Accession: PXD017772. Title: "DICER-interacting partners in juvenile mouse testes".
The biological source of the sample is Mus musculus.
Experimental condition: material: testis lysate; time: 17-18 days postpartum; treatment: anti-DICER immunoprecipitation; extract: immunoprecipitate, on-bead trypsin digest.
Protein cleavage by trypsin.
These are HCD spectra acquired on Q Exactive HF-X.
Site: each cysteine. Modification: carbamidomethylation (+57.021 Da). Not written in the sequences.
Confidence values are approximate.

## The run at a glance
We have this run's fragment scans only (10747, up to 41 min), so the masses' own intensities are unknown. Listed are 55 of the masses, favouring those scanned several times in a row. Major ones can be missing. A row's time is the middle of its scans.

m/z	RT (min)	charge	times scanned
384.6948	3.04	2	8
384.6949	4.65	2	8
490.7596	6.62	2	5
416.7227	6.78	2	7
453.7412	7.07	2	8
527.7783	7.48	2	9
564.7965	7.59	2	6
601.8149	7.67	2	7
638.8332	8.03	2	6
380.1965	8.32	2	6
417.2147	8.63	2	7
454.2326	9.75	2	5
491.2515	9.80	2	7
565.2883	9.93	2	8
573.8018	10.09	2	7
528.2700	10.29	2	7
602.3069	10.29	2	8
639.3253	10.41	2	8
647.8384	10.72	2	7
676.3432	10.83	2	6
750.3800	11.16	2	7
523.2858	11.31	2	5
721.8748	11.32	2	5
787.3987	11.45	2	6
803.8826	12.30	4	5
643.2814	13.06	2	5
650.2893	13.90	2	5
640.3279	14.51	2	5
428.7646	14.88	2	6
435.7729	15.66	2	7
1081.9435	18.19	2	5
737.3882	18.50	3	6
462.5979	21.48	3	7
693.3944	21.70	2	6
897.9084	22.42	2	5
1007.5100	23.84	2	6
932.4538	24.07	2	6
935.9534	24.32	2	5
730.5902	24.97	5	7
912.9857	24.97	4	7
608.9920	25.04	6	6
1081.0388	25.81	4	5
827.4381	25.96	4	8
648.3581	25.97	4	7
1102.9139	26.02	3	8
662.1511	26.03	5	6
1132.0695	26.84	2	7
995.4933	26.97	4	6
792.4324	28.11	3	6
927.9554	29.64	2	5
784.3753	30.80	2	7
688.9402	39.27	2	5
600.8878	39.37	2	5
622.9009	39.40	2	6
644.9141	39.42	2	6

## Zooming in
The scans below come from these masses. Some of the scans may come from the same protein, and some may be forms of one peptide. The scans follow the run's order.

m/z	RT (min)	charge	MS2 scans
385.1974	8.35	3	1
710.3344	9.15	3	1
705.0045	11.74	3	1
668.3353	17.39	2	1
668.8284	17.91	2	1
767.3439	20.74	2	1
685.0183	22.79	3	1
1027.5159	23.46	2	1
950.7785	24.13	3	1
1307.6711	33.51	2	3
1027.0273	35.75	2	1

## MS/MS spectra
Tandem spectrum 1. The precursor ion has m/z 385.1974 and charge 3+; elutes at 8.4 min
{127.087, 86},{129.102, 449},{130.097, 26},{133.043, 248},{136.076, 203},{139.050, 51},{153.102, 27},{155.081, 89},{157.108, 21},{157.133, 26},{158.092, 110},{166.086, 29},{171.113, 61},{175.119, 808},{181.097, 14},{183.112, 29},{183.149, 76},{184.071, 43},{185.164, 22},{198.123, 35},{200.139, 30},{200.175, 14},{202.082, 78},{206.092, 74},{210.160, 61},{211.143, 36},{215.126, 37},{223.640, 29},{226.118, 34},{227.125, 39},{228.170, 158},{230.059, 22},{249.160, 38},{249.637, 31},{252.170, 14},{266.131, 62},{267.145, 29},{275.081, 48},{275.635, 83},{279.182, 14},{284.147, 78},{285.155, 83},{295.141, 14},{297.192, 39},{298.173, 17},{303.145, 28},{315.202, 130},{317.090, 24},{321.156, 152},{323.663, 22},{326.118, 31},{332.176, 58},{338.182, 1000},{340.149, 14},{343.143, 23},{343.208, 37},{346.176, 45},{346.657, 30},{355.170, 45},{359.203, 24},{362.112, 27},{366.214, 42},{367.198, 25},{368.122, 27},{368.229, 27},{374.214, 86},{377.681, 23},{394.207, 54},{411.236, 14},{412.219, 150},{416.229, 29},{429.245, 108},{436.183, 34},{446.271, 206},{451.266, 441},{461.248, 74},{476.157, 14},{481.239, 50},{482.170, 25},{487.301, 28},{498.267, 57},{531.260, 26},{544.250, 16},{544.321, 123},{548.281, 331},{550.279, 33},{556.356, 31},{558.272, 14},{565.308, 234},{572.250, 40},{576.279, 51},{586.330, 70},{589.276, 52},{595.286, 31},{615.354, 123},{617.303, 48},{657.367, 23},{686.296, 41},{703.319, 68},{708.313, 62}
Peak annotations: y1 +R at 175.119 | y2 +Y at 338.182 | y3 +L at 451.266 | y4 +N at 565.308 | b2 +KV at 228.170 | b3 +S at 315.202 | b4 +N at 429.245 | b4^2 at 215.126 | b5 +C at 589.276 | b5^2 at 295.141 | b6 +N at 703.319 | y1-18 at 157.108 | y1-17 at 158.092 | y2-17 at 321.156 | y4-17 at 548.281 | y5-17 at 708.313 | b2-18 at 210.160 | b2-17 at 211.143 | b3-18 at 297.192 | b3-17 at 298.173 | b4-18 at 411.236 | b4-17 at 412.219 | b5-17 at 572.250 | b6-17 at 686.296 | a2 at 200.175 | internal-SN-18 at 184.071 | internal-SN at 202.082 | internal-NC at 275.081 | internal-SNC at 362.112 | internal-SNCN at 476.157 | immonium C(cam) at 133.043 | immonium Y at 136.076
Possible identities: {"KVSNCNLYR": "confident"}

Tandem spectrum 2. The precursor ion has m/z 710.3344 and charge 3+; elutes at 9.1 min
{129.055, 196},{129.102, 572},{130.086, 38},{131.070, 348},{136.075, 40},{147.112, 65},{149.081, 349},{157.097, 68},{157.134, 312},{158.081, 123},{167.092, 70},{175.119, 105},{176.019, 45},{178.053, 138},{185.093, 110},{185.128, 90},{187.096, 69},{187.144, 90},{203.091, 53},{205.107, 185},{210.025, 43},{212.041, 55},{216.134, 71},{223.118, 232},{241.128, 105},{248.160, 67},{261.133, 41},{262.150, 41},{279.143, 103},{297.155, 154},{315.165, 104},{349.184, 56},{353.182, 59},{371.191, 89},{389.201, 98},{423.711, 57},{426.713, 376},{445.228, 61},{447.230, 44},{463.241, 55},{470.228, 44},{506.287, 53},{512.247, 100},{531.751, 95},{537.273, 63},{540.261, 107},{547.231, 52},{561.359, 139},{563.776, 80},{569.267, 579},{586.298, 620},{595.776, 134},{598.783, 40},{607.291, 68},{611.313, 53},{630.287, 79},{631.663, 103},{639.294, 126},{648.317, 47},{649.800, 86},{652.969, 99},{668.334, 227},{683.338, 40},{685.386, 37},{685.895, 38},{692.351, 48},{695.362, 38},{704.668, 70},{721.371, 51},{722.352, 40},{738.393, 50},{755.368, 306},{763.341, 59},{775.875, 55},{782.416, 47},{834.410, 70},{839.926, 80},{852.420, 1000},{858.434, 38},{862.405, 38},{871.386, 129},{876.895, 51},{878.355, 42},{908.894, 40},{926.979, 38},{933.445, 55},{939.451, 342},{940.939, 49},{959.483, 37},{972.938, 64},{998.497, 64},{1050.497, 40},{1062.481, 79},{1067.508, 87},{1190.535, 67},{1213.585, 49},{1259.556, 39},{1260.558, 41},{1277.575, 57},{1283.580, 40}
Peak annotations: y1 +R at 175.119 | y2 +S at 262.150 | y3 +S at 349.184 | y4 +Y at 512.247 | y5 +G at 569.267 | y6 +V at 668.334 | y7 +S at 755.368 | y8 +P at 852.420 | y8^2 at 426.713 | y9 +S at 939.451 | y9^2 at 470.228 | y10 +Q at 1067.508 | y11^2 +E at 598.783 | y12 +S at 1283.580 | y16^2 at 908.894 | y17^2 +K at 972.938 | b2 +AL at 185.128 | b7^2 at 423.711 | b8 +S at 933.445 | b9 +E at 1062.481 | b9^2 at 531.751 | b10 +Q at 1190.535 | b10^2 at 595.776 | b11 +S at 1277.575 | b11^2 at 639.294 | y8-18 at 834.410 | y16-64^2 at 876.895 | y17-64^2 at 940.939 | b7-64 at 782.416 | b11-64 at 1213.585 | b11-18 at 1259.556 | b11-17 at 1260.558 | b11-18^2 at 630.287 | a2 at 157.134 | precursor-17^3 at 704.668 | internal-VG-28 at 129.102 | internal-VG at 157.097 | internal-SP at 185.093 | internal-SPSV at 371.191 | immonium Y at 136.075
Possible identities: {"ALKDRM[Oxidation]DSEQSPSVGYSSR": "confident"}

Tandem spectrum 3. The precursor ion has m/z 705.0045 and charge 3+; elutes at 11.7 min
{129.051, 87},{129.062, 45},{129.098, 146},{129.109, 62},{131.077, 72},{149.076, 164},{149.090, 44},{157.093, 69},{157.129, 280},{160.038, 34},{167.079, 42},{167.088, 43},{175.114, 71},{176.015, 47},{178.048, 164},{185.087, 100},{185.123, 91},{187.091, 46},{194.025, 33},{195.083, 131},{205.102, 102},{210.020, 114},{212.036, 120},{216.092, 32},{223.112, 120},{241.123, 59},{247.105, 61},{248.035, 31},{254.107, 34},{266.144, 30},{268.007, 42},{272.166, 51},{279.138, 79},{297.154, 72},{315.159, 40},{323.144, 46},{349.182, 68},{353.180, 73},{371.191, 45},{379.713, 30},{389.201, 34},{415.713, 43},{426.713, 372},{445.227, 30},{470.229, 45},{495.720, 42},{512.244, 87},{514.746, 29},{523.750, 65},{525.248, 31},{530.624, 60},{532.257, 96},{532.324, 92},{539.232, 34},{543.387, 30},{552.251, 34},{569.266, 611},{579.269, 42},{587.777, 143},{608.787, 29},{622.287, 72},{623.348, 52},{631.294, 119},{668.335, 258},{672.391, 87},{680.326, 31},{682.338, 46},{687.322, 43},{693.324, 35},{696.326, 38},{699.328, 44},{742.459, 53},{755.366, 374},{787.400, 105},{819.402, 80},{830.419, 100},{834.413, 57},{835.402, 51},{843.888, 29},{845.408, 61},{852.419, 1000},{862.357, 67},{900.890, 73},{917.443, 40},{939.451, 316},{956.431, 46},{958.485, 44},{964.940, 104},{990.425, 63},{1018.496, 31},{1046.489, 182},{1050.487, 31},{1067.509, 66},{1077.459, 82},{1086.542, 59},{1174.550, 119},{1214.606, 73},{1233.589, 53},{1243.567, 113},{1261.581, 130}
Compared with scan 2, the neutral mass is about 15.99 Da lighter. Shared peaks include scan 2's y5, y6, y7, y8, y8^2, y9, y9^2 and y10. Moved by the same mass, divided by the ion's charge: scan 2's b7^2 to 415.713, b8 to 917.443, b9 to 1046.489, b9^2 to 523.750, b10 to 1174.550.
Peak annotations: y3 +SSR at 349.182 | y4 +Y at 512.244 | y5 +G at 569.266 | y6 +V at 668.335 | y7 +S at 755.366 | y8 +P at 852.419 | y8^2 at 426.713 | y9 +S at 939.451 | y9^2 at 470.229 | y10 +Q at 1067.509 | y16^2 at 900.890 | y17^2 +K at 964.940 | b7 at 830.419 | b7^2 at 415.713 | b8 +S at 917.443 | b9 +E at 1046.489 | b9^2 at 523.750 | b10 +Q at 1174.550 | b10^2 at 587.777 | b11 +S at 1261.581 | b11^2 at 631.294 | y8-18 at 834.413 | y10-17 at 1050.487 | y10-18^2 at 525.248 | y17-17^2 at 956.431 | b9-18^2 at 514.746 | b10-17^2 at 579.269 | b11-18 at 1243.567 | b11-18^2 at 622.287 | a9 at 1018.496 | a11 at 1233.589 | precursor-17^3 at 699.328 | internal-SPSV at 371.191
Possible identities: {"ALKDRMDSEQSPSVGYSSR": "confident"}

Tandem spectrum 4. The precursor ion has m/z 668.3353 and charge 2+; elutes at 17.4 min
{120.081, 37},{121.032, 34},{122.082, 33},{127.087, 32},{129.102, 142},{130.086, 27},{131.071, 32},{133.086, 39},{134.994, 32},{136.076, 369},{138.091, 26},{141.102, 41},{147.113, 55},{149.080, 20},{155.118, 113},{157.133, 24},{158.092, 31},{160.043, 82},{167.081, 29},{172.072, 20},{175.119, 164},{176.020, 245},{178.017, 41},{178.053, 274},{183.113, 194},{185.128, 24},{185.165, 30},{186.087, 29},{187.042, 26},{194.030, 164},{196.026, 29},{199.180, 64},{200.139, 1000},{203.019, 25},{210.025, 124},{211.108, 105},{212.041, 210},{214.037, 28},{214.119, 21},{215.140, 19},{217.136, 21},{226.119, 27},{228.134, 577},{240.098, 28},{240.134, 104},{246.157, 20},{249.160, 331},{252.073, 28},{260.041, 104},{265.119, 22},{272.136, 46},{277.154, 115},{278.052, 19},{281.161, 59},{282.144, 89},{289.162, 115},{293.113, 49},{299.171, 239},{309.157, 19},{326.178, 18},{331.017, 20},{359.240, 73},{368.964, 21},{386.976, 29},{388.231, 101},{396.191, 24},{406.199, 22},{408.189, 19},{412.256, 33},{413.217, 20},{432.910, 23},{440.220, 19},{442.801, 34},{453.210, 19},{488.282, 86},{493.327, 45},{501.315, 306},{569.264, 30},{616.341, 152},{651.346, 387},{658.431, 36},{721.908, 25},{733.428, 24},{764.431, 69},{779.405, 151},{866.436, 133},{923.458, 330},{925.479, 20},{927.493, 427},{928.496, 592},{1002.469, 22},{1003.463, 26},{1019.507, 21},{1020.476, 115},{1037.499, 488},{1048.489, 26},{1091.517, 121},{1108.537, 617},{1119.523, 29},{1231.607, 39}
Peak annotations: y1 +R at 175.119 | y2 +N at 289.162 | y3 +V at 388.231 | y4 +L at 501.315 | y5 +D at 616.341 | y6 +Y at 779.405 | y7 +S at 866.436 | y8 +G at 923.458 | y9 +N at 1037.499 | y10 +A at 1108.537 | b2 +NL at 228.134 | b3 +A at 299.171 | b4 +N at 413.217 | y1-17 at 158.092 | y2-17 at 272.136 | y9-17 at 1020.476 | y10-17 at 1091.517 | b2-17 at 211.108 | b3-18 at 281.161 | b3-17 at 282.144 | b4-17 at 396.191 | b5-17 at 453.210 | a2 at 200.139 | internal-LA-28 at 157.133 | internal-NG at 172.072 | internal-LA at 185.128 | internal-AN at 186.087 | internal-VN at 214.119 | immonium Y at 136.076
Possible identities: {"NLANGSYDLVNR": "confident"}

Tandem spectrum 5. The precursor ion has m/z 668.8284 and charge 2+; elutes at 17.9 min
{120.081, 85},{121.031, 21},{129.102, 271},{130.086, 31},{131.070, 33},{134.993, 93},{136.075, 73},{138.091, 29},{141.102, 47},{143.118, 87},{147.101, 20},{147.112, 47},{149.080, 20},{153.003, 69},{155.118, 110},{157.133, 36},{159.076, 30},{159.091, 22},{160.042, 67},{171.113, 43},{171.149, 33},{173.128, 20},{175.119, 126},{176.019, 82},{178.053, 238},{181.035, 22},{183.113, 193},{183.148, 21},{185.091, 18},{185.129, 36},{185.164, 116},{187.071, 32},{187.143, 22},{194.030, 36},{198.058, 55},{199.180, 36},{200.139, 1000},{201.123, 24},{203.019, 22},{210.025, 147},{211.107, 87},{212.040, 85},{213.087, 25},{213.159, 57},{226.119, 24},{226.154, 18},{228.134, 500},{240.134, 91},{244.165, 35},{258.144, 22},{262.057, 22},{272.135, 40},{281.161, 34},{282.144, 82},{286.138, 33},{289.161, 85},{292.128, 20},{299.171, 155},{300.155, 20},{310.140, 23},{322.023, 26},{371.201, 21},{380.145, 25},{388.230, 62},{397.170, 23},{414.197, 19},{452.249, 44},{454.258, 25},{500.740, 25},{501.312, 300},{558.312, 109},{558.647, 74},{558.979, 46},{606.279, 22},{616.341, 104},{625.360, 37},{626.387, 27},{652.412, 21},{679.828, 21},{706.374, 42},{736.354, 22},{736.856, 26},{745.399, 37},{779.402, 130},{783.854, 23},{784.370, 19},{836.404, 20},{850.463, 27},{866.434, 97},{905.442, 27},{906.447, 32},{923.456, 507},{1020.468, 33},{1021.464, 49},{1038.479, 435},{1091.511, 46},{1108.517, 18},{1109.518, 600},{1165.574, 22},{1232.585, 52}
Against scan 4, this peptide measures about 0.99 Da heavier. The peaks in common include scan 4's y1, y2, y3, y4, y5, y6, y7 and y8. Moved by the same mass: scan 4's b4 to 414.197, y9 to 1038.479, y10 to 1109.518.
Peak annotations: y1 +R at 175.119 | y2 +N at 289.161 | y3 +V at 388.230 | y4 +L at 501.312 | y5 +D at 616.341 | y6 +Y at 779.402 | y7 +S at 866.434 | y8 +G at 923.456 | y9 +N[Deamidated] at 1038.479 | y10 +A at 1109.518 | b2 +NL at 228.134 | b3 +A at 299.171 | b4 +N[Deamidated] at 414.197 | y2-17 at 272.135 | y3-17 at 371.201 | y8-18 at 905.442 | y9-18 at 1020.468 | y9-17 at 1021.464 | y10-18 at 1091.511 | b2-17 at 211.107 | b3-18 at 281.161 | b3-17 at 282.144 | b4-17 at 397.170 | a2 at 200.139 | internal-LA-28 at 157.133 | internal-AN[Deamidated]-28 at 159.076 | internal-LA at 185.129 | internal-LV-28 at 185.164 | internal-AN[Deamidated] at 187.071 | internal-LV at 213.159 | internal-LAN[Deamidated] at 300.155 | immonium Y at 136.075
Possible identities: {"NLAN[Deamidated]GSYDLVNR": "confident"}

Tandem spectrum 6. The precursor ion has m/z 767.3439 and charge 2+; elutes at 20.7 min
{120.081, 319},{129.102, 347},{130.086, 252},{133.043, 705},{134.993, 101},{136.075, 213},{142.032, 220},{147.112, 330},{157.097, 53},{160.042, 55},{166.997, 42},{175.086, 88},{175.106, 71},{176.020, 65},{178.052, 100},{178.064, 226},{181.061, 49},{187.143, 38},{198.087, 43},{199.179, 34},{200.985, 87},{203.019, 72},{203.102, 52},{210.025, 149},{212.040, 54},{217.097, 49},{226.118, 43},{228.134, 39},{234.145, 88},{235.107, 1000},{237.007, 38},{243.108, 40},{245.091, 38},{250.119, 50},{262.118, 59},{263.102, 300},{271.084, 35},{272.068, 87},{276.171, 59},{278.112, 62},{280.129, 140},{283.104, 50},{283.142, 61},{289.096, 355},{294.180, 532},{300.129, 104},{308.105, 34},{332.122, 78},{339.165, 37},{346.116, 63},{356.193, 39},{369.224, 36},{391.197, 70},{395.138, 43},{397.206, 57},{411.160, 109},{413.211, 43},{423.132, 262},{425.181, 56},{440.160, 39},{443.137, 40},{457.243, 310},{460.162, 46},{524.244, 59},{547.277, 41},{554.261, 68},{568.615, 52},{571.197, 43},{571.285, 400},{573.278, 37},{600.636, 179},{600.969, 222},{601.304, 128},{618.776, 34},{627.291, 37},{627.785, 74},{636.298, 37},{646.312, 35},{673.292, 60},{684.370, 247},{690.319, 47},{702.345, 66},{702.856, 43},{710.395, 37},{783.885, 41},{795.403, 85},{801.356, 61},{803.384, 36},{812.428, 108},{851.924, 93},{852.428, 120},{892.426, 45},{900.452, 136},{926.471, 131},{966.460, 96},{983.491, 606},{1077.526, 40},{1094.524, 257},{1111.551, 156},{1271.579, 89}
Peak annotations: y1 +K at 147.112 | y2 +F at 294.180 | y3 +Y at 457.243 | y4 +N at 571.285 | y5 +L at 684.370 | y6 +Q at 812.428 | y7 +N at 926.471 | y8 +G at 983.491 | y9 +Q at 1111.551 | y10 +C at 1271.579 | y10^2 at 636.298 | b2 +DF at 263.102 | b3 +C at 423.132 | y1-18 at 129.102 | y1-17 at 130.086 | y2-18 at 276.171 | y4-17 at 554.261 | y6-17 at 795.403 | y8-17 at 966.460 | y9-17 at 1094.524 | y10-17^2 at 627.785 | b2-18 at 245.091 | a2 at 235.107 | a3 at 395.138 | internal-LN at 228.134 | internal-NQ at 243.108 | internal-NY-28 at 250.119 | internal-NY at 278.112 | internal-CQ at 289.096 | internal-QGN at 300.129 | internal-FC at 308.105 | internal-CQG at 346.116 | internal-NQL at 356.193 | internal-LNY at 391.197 | internal-GNQL at 413.211 | internal-NYF at 425.181 | internal-CQGN at 460.162 | immonium F at 120.081 | immonium C(cam) at 133.043 | immonium Y at 136.075
Possible identities: {"DFCQGNQLNYFK": "confident"}

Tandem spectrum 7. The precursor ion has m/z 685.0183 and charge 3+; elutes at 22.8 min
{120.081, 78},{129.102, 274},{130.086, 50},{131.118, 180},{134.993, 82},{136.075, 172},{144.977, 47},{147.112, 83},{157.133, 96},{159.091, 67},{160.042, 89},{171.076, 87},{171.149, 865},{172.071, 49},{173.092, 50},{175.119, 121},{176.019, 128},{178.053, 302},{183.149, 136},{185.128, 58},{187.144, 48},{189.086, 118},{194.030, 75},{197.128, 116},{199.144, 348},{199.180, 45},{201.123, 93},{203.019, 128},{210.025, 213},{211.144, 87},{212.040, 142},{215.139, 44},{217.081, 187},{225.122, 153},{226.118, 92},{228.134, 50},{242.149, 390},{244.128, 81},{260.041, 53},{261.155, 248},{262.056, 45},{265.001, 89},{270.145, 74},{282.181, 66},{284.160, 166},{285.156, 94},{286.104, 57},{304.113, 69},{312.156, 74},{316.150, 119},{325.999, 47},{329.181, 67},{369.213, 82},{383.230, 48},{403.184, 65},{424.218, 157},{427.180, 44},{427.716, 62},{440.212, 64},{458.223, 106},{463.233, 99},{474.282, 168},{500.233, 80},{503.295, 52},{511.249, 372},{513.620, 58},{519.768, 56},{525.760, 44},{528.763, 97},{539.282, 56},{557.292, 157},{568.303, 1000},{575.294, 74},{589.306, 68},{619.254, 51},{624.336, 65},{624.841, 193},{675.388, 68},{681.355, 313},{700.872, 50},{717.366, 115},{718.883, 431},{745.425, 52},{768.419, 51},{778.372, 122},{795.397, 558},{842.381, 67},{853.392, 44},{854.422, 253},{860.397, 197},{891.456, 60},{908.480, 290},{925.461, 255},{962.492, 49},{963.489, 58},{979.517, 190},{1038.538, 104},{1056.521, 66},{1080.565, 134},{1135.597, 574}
Peak annotations: y1 +K at 147.112 | y2 +N at 261.155 | y3 +Y at 424.218 | y4 +S at 511.249 | y5 +L at 624.336 | y6 +G at 681.355 | y7 +N at 795.397 | y8 +I at 908.480 | y9 +A at 979.517 | y10 +T at 1080.565 | b2 +LQ at 242.149 | b3 +S at 329.181 | b4 +E at 458.223 | b5 +V at 557.292 | b8 +STD at 860.397 | y1-18 at 129.102 | y1-17 at 130.086 | y2-17 at 244.128 | y7-17 at 778.372 | y8-17 at 891.456 | y9-17 at 962.492 | y16-17^2 at 854.422 | b2-17 at 225.122 | b3-17 at 312.156 | b4-18 at 440.212 | b5-18 at 539.282 | b8-18 at 842.381 | b10-18 at 1056.521 | internal-ING at 285.156 | internal-STD-18 at 286.104 | internal-STD at 304.113 | internal-SEV at 316.150 | internal-SEVS at 403.184 | immonium Y at 136.075 | y9-17 iso1 at 963.489
Possible identities: {"LQSEVSTDLTAINGLSYNK": "confident"}

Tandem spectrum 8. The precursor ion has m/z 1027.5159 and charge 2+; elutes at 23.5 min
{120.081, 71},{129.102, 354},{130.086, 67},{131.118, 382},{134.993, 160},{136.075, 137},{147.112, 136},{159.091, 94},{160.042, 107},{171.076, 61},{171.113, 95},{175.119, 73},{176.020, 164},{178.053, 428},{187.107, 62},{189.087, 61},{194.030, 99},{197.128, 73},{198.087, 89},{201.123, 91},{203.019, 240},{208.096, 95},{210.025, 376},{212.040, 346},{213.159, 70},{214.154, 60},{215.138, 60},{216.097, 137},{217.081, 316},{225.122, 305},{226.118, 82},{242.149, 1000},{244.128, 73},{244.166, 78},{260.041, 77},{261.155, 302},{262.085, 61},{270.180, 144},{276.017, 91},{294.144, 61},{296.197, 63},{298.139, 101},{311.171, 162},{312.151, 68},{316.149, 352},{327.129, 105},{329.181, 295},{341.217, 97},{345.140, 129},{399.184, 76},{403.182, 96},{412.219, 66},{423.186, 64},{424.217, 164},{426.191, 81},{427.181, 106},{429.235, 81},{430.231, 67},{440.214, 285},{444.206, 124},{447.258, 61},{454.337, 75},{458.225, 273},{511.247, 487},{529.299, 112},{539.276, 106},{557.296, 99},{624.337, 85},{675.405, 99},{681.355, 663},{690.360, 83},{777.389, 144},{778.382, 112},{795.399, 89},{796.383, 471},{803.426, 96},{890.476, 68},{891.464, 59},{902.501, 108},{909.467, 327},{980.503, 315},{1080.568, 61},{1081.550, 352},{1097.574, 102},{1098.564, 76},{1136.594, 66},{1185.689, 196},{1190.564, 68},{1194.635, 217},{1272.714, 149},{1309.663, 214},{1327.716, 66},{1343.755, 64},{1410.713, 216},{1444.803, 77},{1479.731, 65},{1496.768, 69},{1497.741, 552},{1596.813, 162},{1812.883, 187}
Relative to scan 7, this peptide measures about 0.98 Da heavier. Shared peaks include that scan's b4, b5, y1, y2, y3, y4, y5 and y6. Moved by the same mass: that scan's y7 to 796.383, y8 to 909.467, y9 to 980.503, y10 to 1081.550.
Peak annotations: y1 +K at 147.112 | y2 +N at 261.155 | y3 +Y at 424.217 | y4 +S at 511.247 | y5 +L at 624.337 | y6 +G at 681.355 | y7 +N[Deamidated] at 796.383 | y8 +I at 909.467 | y9 +A at 980.503 | y10 +T at 1081.550 | y11 +L at 1194.635 | y12 +D at 1309.663 | y13 +T at 1410.713 | y14 +S at 1497.741 | y15 +V at 1596.813 | y17 +SE at 1812.883 | b2 +LQ at 242.149 | b3 +S at 329.181 | b4 +E at 458.225 | b5 +V at 557.296 | y1-18 at 129.102 | y1-17 at 130.086 | y2-17 at 244.128 | y8-18 at 891.464 | y14-18 at 1479.731 | b2-17 at 225.122 | b3-18 at 311.171 | b3-17 at 312.151 | b4-18 at 440.214 | a2 at 214.154 | a4 at 430.231 | a5 at 529.299 | internal-ST-18 at 171.076 | internal-GL at 171.113 | internal-VS at 187.107 | internal-ST at 189.087 | internal-LT-18 at 197.128 | internal-QS-18 at 198.087 | internal-LS at 201.123 | internal-LT at 215.138 | internal-QS at 216.097 | internal-SE at 217.081 | internal-SEV-18 at 298.139 | internal-SEV at 316.149 | internal-QSE-18 at 327.129 | internal-QSE at 345.140 | internal-SEVS at 403.182 | internal-QSEV at 444.206 | immonium Y at 136.075
Possible identities: {"LQSEVSTDLTAIN[Deamidated]GLSYNK": "confident"}

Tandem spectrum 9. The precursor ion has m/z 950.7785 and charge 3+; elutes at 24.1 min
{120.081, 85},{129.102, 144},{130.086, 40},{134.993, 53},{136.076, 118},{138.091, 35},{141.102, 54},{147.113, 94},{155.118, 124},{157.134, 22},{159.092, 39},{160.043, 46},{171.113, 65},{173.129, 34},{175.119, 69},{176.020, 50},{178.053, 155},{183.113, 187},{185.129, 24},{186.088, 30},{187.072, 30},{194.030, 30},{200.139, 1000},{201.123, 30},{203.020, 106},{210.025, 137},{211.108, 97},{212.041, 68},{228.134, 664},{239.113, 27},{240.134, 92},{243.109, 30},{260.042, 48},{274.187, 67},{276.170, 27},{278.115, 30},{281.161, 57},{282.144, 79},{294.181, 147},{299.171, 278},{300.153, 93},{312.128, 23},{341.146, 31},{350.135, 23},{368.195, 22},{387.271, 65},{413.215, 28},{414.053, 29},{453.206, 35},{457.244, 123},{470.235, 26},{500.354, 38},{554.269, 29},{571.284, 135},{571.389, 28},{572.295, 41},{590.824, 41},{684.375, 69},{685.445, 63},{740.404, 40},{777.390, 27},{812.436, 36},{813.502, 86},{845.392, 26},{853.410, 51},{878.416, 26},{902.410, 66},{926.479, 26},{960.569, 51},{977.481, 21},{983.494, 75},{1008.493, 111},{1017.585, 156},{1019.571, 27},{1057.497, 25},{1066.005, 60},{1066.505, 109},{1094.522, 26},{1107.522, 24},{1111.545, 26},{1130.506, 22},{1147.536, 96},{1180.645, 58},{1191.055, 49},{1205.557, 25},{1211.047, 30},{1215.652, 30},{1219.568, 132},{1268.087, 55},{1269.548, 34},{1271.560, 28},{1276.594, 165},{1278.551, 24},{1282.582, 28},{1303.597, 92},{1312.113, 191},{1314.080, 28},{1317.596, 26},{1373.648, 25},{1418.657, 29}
Relative to scan 6, this peptide measures about 1316.64 Da heavier. The peaks in common include that scan's y2, y3, y4, y5, y6, y7, y8 and y9.
Peak annotations: y1 +K at 147.113 | y2 +F at 294.181 | y3 +Y at 457.244 | y4 +N at 571.284 | y5 +L at 684.375 | y6 +Q at 812.436 | y7 +N at 926.479 | y8 +G at 983.494 | y9 +Q at 1111.545 | y11 +FC at 1418.657 | y13^2 +RD at 845.392 | y14^2 +N at 902.410 | y16^2 +LV at 1008.493 | y17^2 +D at 1066.005 | y18^2 +Y at 1147.536 | y19^2 +S at 1191.055 | y20^2 +G at 1219.568 | y21^2 +N at 1276.594 | y22^2 +A at 1312.113 | b2 +NL at 228.134 | b3 +A at 299.171 | b4 +N at 413.215 | b5 +G at 470.235 | y1-18 at 129.102 | y1-17 at 130.086 | y2-18 at 276.170 | y9-17 at 1094.522 | y17-17^2 at 1057.497 | y20-17^2 at 1211.047 | y21-17^2 at 1268.087 | y22-17^2 at 1303.597 | b2-17 at 211.108 | b3-18 at 281.161 | b3-17 at 282.144 | b5-17 at 453.206 | a2 at 200.139 | internal-LA-28 at 157.134 | internal-LA at 185.129 | internal-AN at 186.088 | internal-NQ at 243.109 | internal-NY at 278.115 | immonium F at 120.081 | immonium Y at 136.076 | y17^2 iso1 at 1066.505
Possible identities: {"NLANGSYDLVNRDFCQGNQLNYFK": "confident"}

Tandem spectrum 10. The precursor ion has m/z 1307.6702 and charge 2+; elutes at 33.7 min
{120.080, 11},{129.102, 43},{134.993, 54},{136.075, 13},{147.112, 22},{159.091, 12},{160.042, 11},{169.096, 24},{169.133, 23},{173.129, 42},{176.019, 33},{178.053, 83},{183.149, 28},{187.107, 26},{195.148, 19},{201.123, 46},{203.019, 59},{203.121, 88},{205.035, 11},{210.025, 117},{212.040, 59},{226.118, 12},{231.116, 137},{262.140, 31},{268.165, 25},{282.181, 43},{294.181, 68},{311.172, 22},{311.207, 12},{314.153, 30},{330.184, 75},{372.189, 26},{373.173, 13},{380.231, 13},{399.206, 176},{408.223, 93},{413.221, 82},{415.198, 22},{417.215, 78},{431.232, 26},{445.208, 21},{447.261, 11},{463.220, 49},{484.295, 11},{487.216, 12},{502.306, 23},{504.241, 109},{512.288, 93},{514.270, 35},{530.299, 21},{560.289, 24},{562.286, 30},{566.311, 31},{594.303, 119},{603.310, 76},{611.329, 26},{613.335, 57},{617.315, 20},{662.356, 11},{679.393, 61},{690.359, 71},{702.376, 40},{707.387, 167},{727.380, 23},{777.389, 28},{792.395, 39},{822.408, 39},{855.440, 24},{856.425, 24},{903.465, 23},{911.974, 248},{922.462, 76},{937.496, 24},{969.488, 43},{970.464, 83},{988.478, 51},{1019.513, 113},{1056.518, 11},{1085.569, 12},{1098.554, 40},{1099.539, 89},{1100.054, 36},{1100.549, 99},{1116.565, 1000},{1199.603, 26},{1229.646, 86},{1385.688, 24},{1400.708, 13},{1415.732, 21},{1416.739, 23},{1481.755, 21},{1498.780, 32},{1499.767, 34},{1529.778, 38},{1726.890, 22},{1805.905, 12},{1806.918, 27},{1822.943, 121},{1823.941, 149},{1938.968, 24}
Peak annotations: y1 +K at 147.112 | y2 +D at 262.140 | y4 +NQ at 504.241 | y5 +V at 603.310 | y6 +V at 702.376 | y8 +GY at 922.462 | y9 +P at 1019.513 | y10 +P at 1116.565 | y11 +L at 1229.646 | y12 +W at 1415.732 | y13 +N at 1529.778 | y16 +PPV at 1822.943 | y16^2 at 911.974 | y17^2 +D at 969.488 | b2 +MV at 231.116 | b3 +V at 330.184 | b4 +S at 417.215 | b5 +I at 530.299 | b7 +FD at 792.395 | b10 +PPV at 1085.569 | b11 +N at 1199.603 | b12 +W at 1385.688 | b13 +L at 1498.780 | y1-18 at 129.102 | y3-18 at 372.189 | y3-17 at 373.173 | y4-17 at 487.216 | y10-18 at 1098.554 | y10-17 at 1099.539 | y16-17 at 1805.905 | y16-17^2 at 903.465 | b4-18 at 399.206 | b5-18 at 512.288 | b13-17 at 1481.755 | a2 at 203.121 | a5 at 502.306 | internal-VS-18 at 169.096 | internal-SI-28 at 173.129 | internal-VS at 187.107 | internal-SI at 201.123 | internal-PPV at 294.181 | internal-PVN at 311.172 | internal-PPVN at 408.223 | internal-PPGY at 415.198 | internal-VSIF at 447.261 | internal-SIFD at 463.220 | internal-PPVNW at 594.303 | internal-PPGYVV at 613.335 | internal-PPVNWL at 707.387 | immonium F at 120.080 | immonium Y at 136.075 | immonium W at 159.091 | y10-17 iso1 at 1100.549 | y12 iso1 at 1416.739 | y16 iso1 at 1823.941
Possible identities: {"MVVSIFDPPVNWLPPGYVVNQDK": "confident"}

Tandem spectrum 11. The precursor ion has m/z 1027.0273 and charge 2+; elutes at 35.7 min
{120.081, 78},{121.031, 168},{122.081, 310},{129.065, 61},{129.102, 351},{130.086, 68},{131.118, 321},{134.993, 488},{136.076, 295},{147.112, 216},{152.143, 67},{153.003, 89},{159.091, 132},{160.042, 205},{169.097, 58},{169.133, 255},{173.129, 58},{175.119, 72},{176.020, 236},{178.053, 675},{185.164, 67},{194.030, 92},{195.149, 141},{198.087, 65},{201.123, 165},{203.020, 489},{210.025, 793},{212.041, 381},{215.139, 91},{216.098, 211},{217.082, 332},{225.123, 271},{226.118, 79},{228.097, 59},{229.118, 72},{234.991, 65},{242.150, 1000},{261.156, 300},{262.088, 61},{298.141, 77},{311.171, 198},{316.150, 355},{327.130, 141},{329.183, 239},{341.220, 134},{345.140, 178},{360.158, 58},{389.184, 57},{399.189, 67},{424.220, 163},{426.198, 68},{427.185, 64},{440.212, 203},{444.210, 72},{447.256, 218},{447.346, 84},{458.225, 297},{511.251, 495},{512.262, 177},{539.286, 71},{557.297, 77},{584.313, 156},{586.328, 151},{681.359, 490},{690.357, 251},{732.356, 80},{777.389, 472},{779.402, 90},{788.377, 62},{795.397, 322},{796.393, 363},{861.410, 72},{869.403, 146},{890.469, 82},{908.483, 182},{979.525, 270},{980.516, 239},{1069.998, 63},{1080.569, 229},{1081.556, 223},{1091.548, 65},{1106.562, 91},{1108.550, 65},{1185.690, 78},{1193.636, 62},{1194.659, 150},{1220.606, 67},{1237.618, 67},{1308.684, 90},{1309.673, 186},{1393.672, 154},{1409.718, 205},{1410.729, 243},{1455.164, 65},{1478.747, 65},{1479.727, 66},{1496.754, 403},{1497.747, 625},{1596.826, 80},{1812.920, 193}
Same neutral mass as scan 7, at another charge, but 13 min later. Recurring here: that scan's y2, y3, y4, y6, y7, y8, y9 and y10.
Peak annotations: y1 +K at 147.112 | y2 +N at 261.156 | y3 +Y at 424.220 | y4 +S at 511.251 | y6 +GL at 681.359 | y7 +N at 795.397 | y8 +I at 908.483 | y9 +A at 979.525 | y10 +T at 1080.569 | y11 +L at 1193.636 | y12 +D at 1308.684 | y13 +T at 1409.718 | y14 +S at 1496.754 | b2 +LQ at 242.150 | b3 +S at 329.183 | b4 +E at 458.225 | b5 +V at 557.297 | y1-18 at 129.102 | y1-17 at 130.086 | y7-18 at 777.389 | y8-18 at 890.469 | y14-18 at 1478.747 | y14-17 at 1479.727 | b2-17 at 225.123 | b3-18 at 311.171 | b4-18 at 440.212 | b5-18 at 539.286 | internal-SEV-18 at 298.141 | internal-SEV at 316.150 | internal-QSE-18 at 327.130 | internal-QSE at 345.140 | internal-QSEV at 444.210 | immonium Y at 136.076 | y13 iso1 at 1410.729 | y14 iso1 at 1497.747
Possible identities: {"LQSEVSTDLTAINGLSYNK": "confident"}

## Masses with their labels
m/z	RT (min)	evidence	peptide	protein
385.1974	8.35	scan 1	KVSNCNLYR	Dicer1
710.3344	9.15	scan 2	ALKDRM[Oxidation]DSEQSPSVGYSSR	Dicer1
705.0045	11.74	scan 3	ALKDRMDSEQSPSVGYSSR	Dicer1
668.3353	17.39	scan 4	NLANGSYDLVNR	Dicer1
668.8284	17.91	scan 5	NLAN[Deamidated]GSYDLVNR	Dicer1
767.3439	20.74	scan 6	DFCQGNQLNYFK	Dicer1
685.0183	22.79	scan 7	LQSEVSTDLTAINGLSYNK	Dicer1
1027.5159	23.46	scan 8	LQSEVSTDLTAIN[Deamidated]GLSYNK	Dicer1
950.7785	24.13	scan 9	NLANGSYDLVNRDFCQGNQLNYFK	Dicer1
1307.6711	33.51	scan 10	MVVSIFDPPVNWLPPGYVVNQDK	Dicer1
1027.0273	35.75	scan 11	LQSEVSTDLTAINGLSYNK	Dicer1

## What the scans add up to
- Scans 1, 2, 3, 4, 5, 6, 7, 8, 9, 10 and 11: 7 peptides of Endoribonuclease Dicer (Dicer1, Q8R418). These scans cover residues 1164-1206, 1270-1288, 1350-1358 and 1369-1391 of its 1916 residues.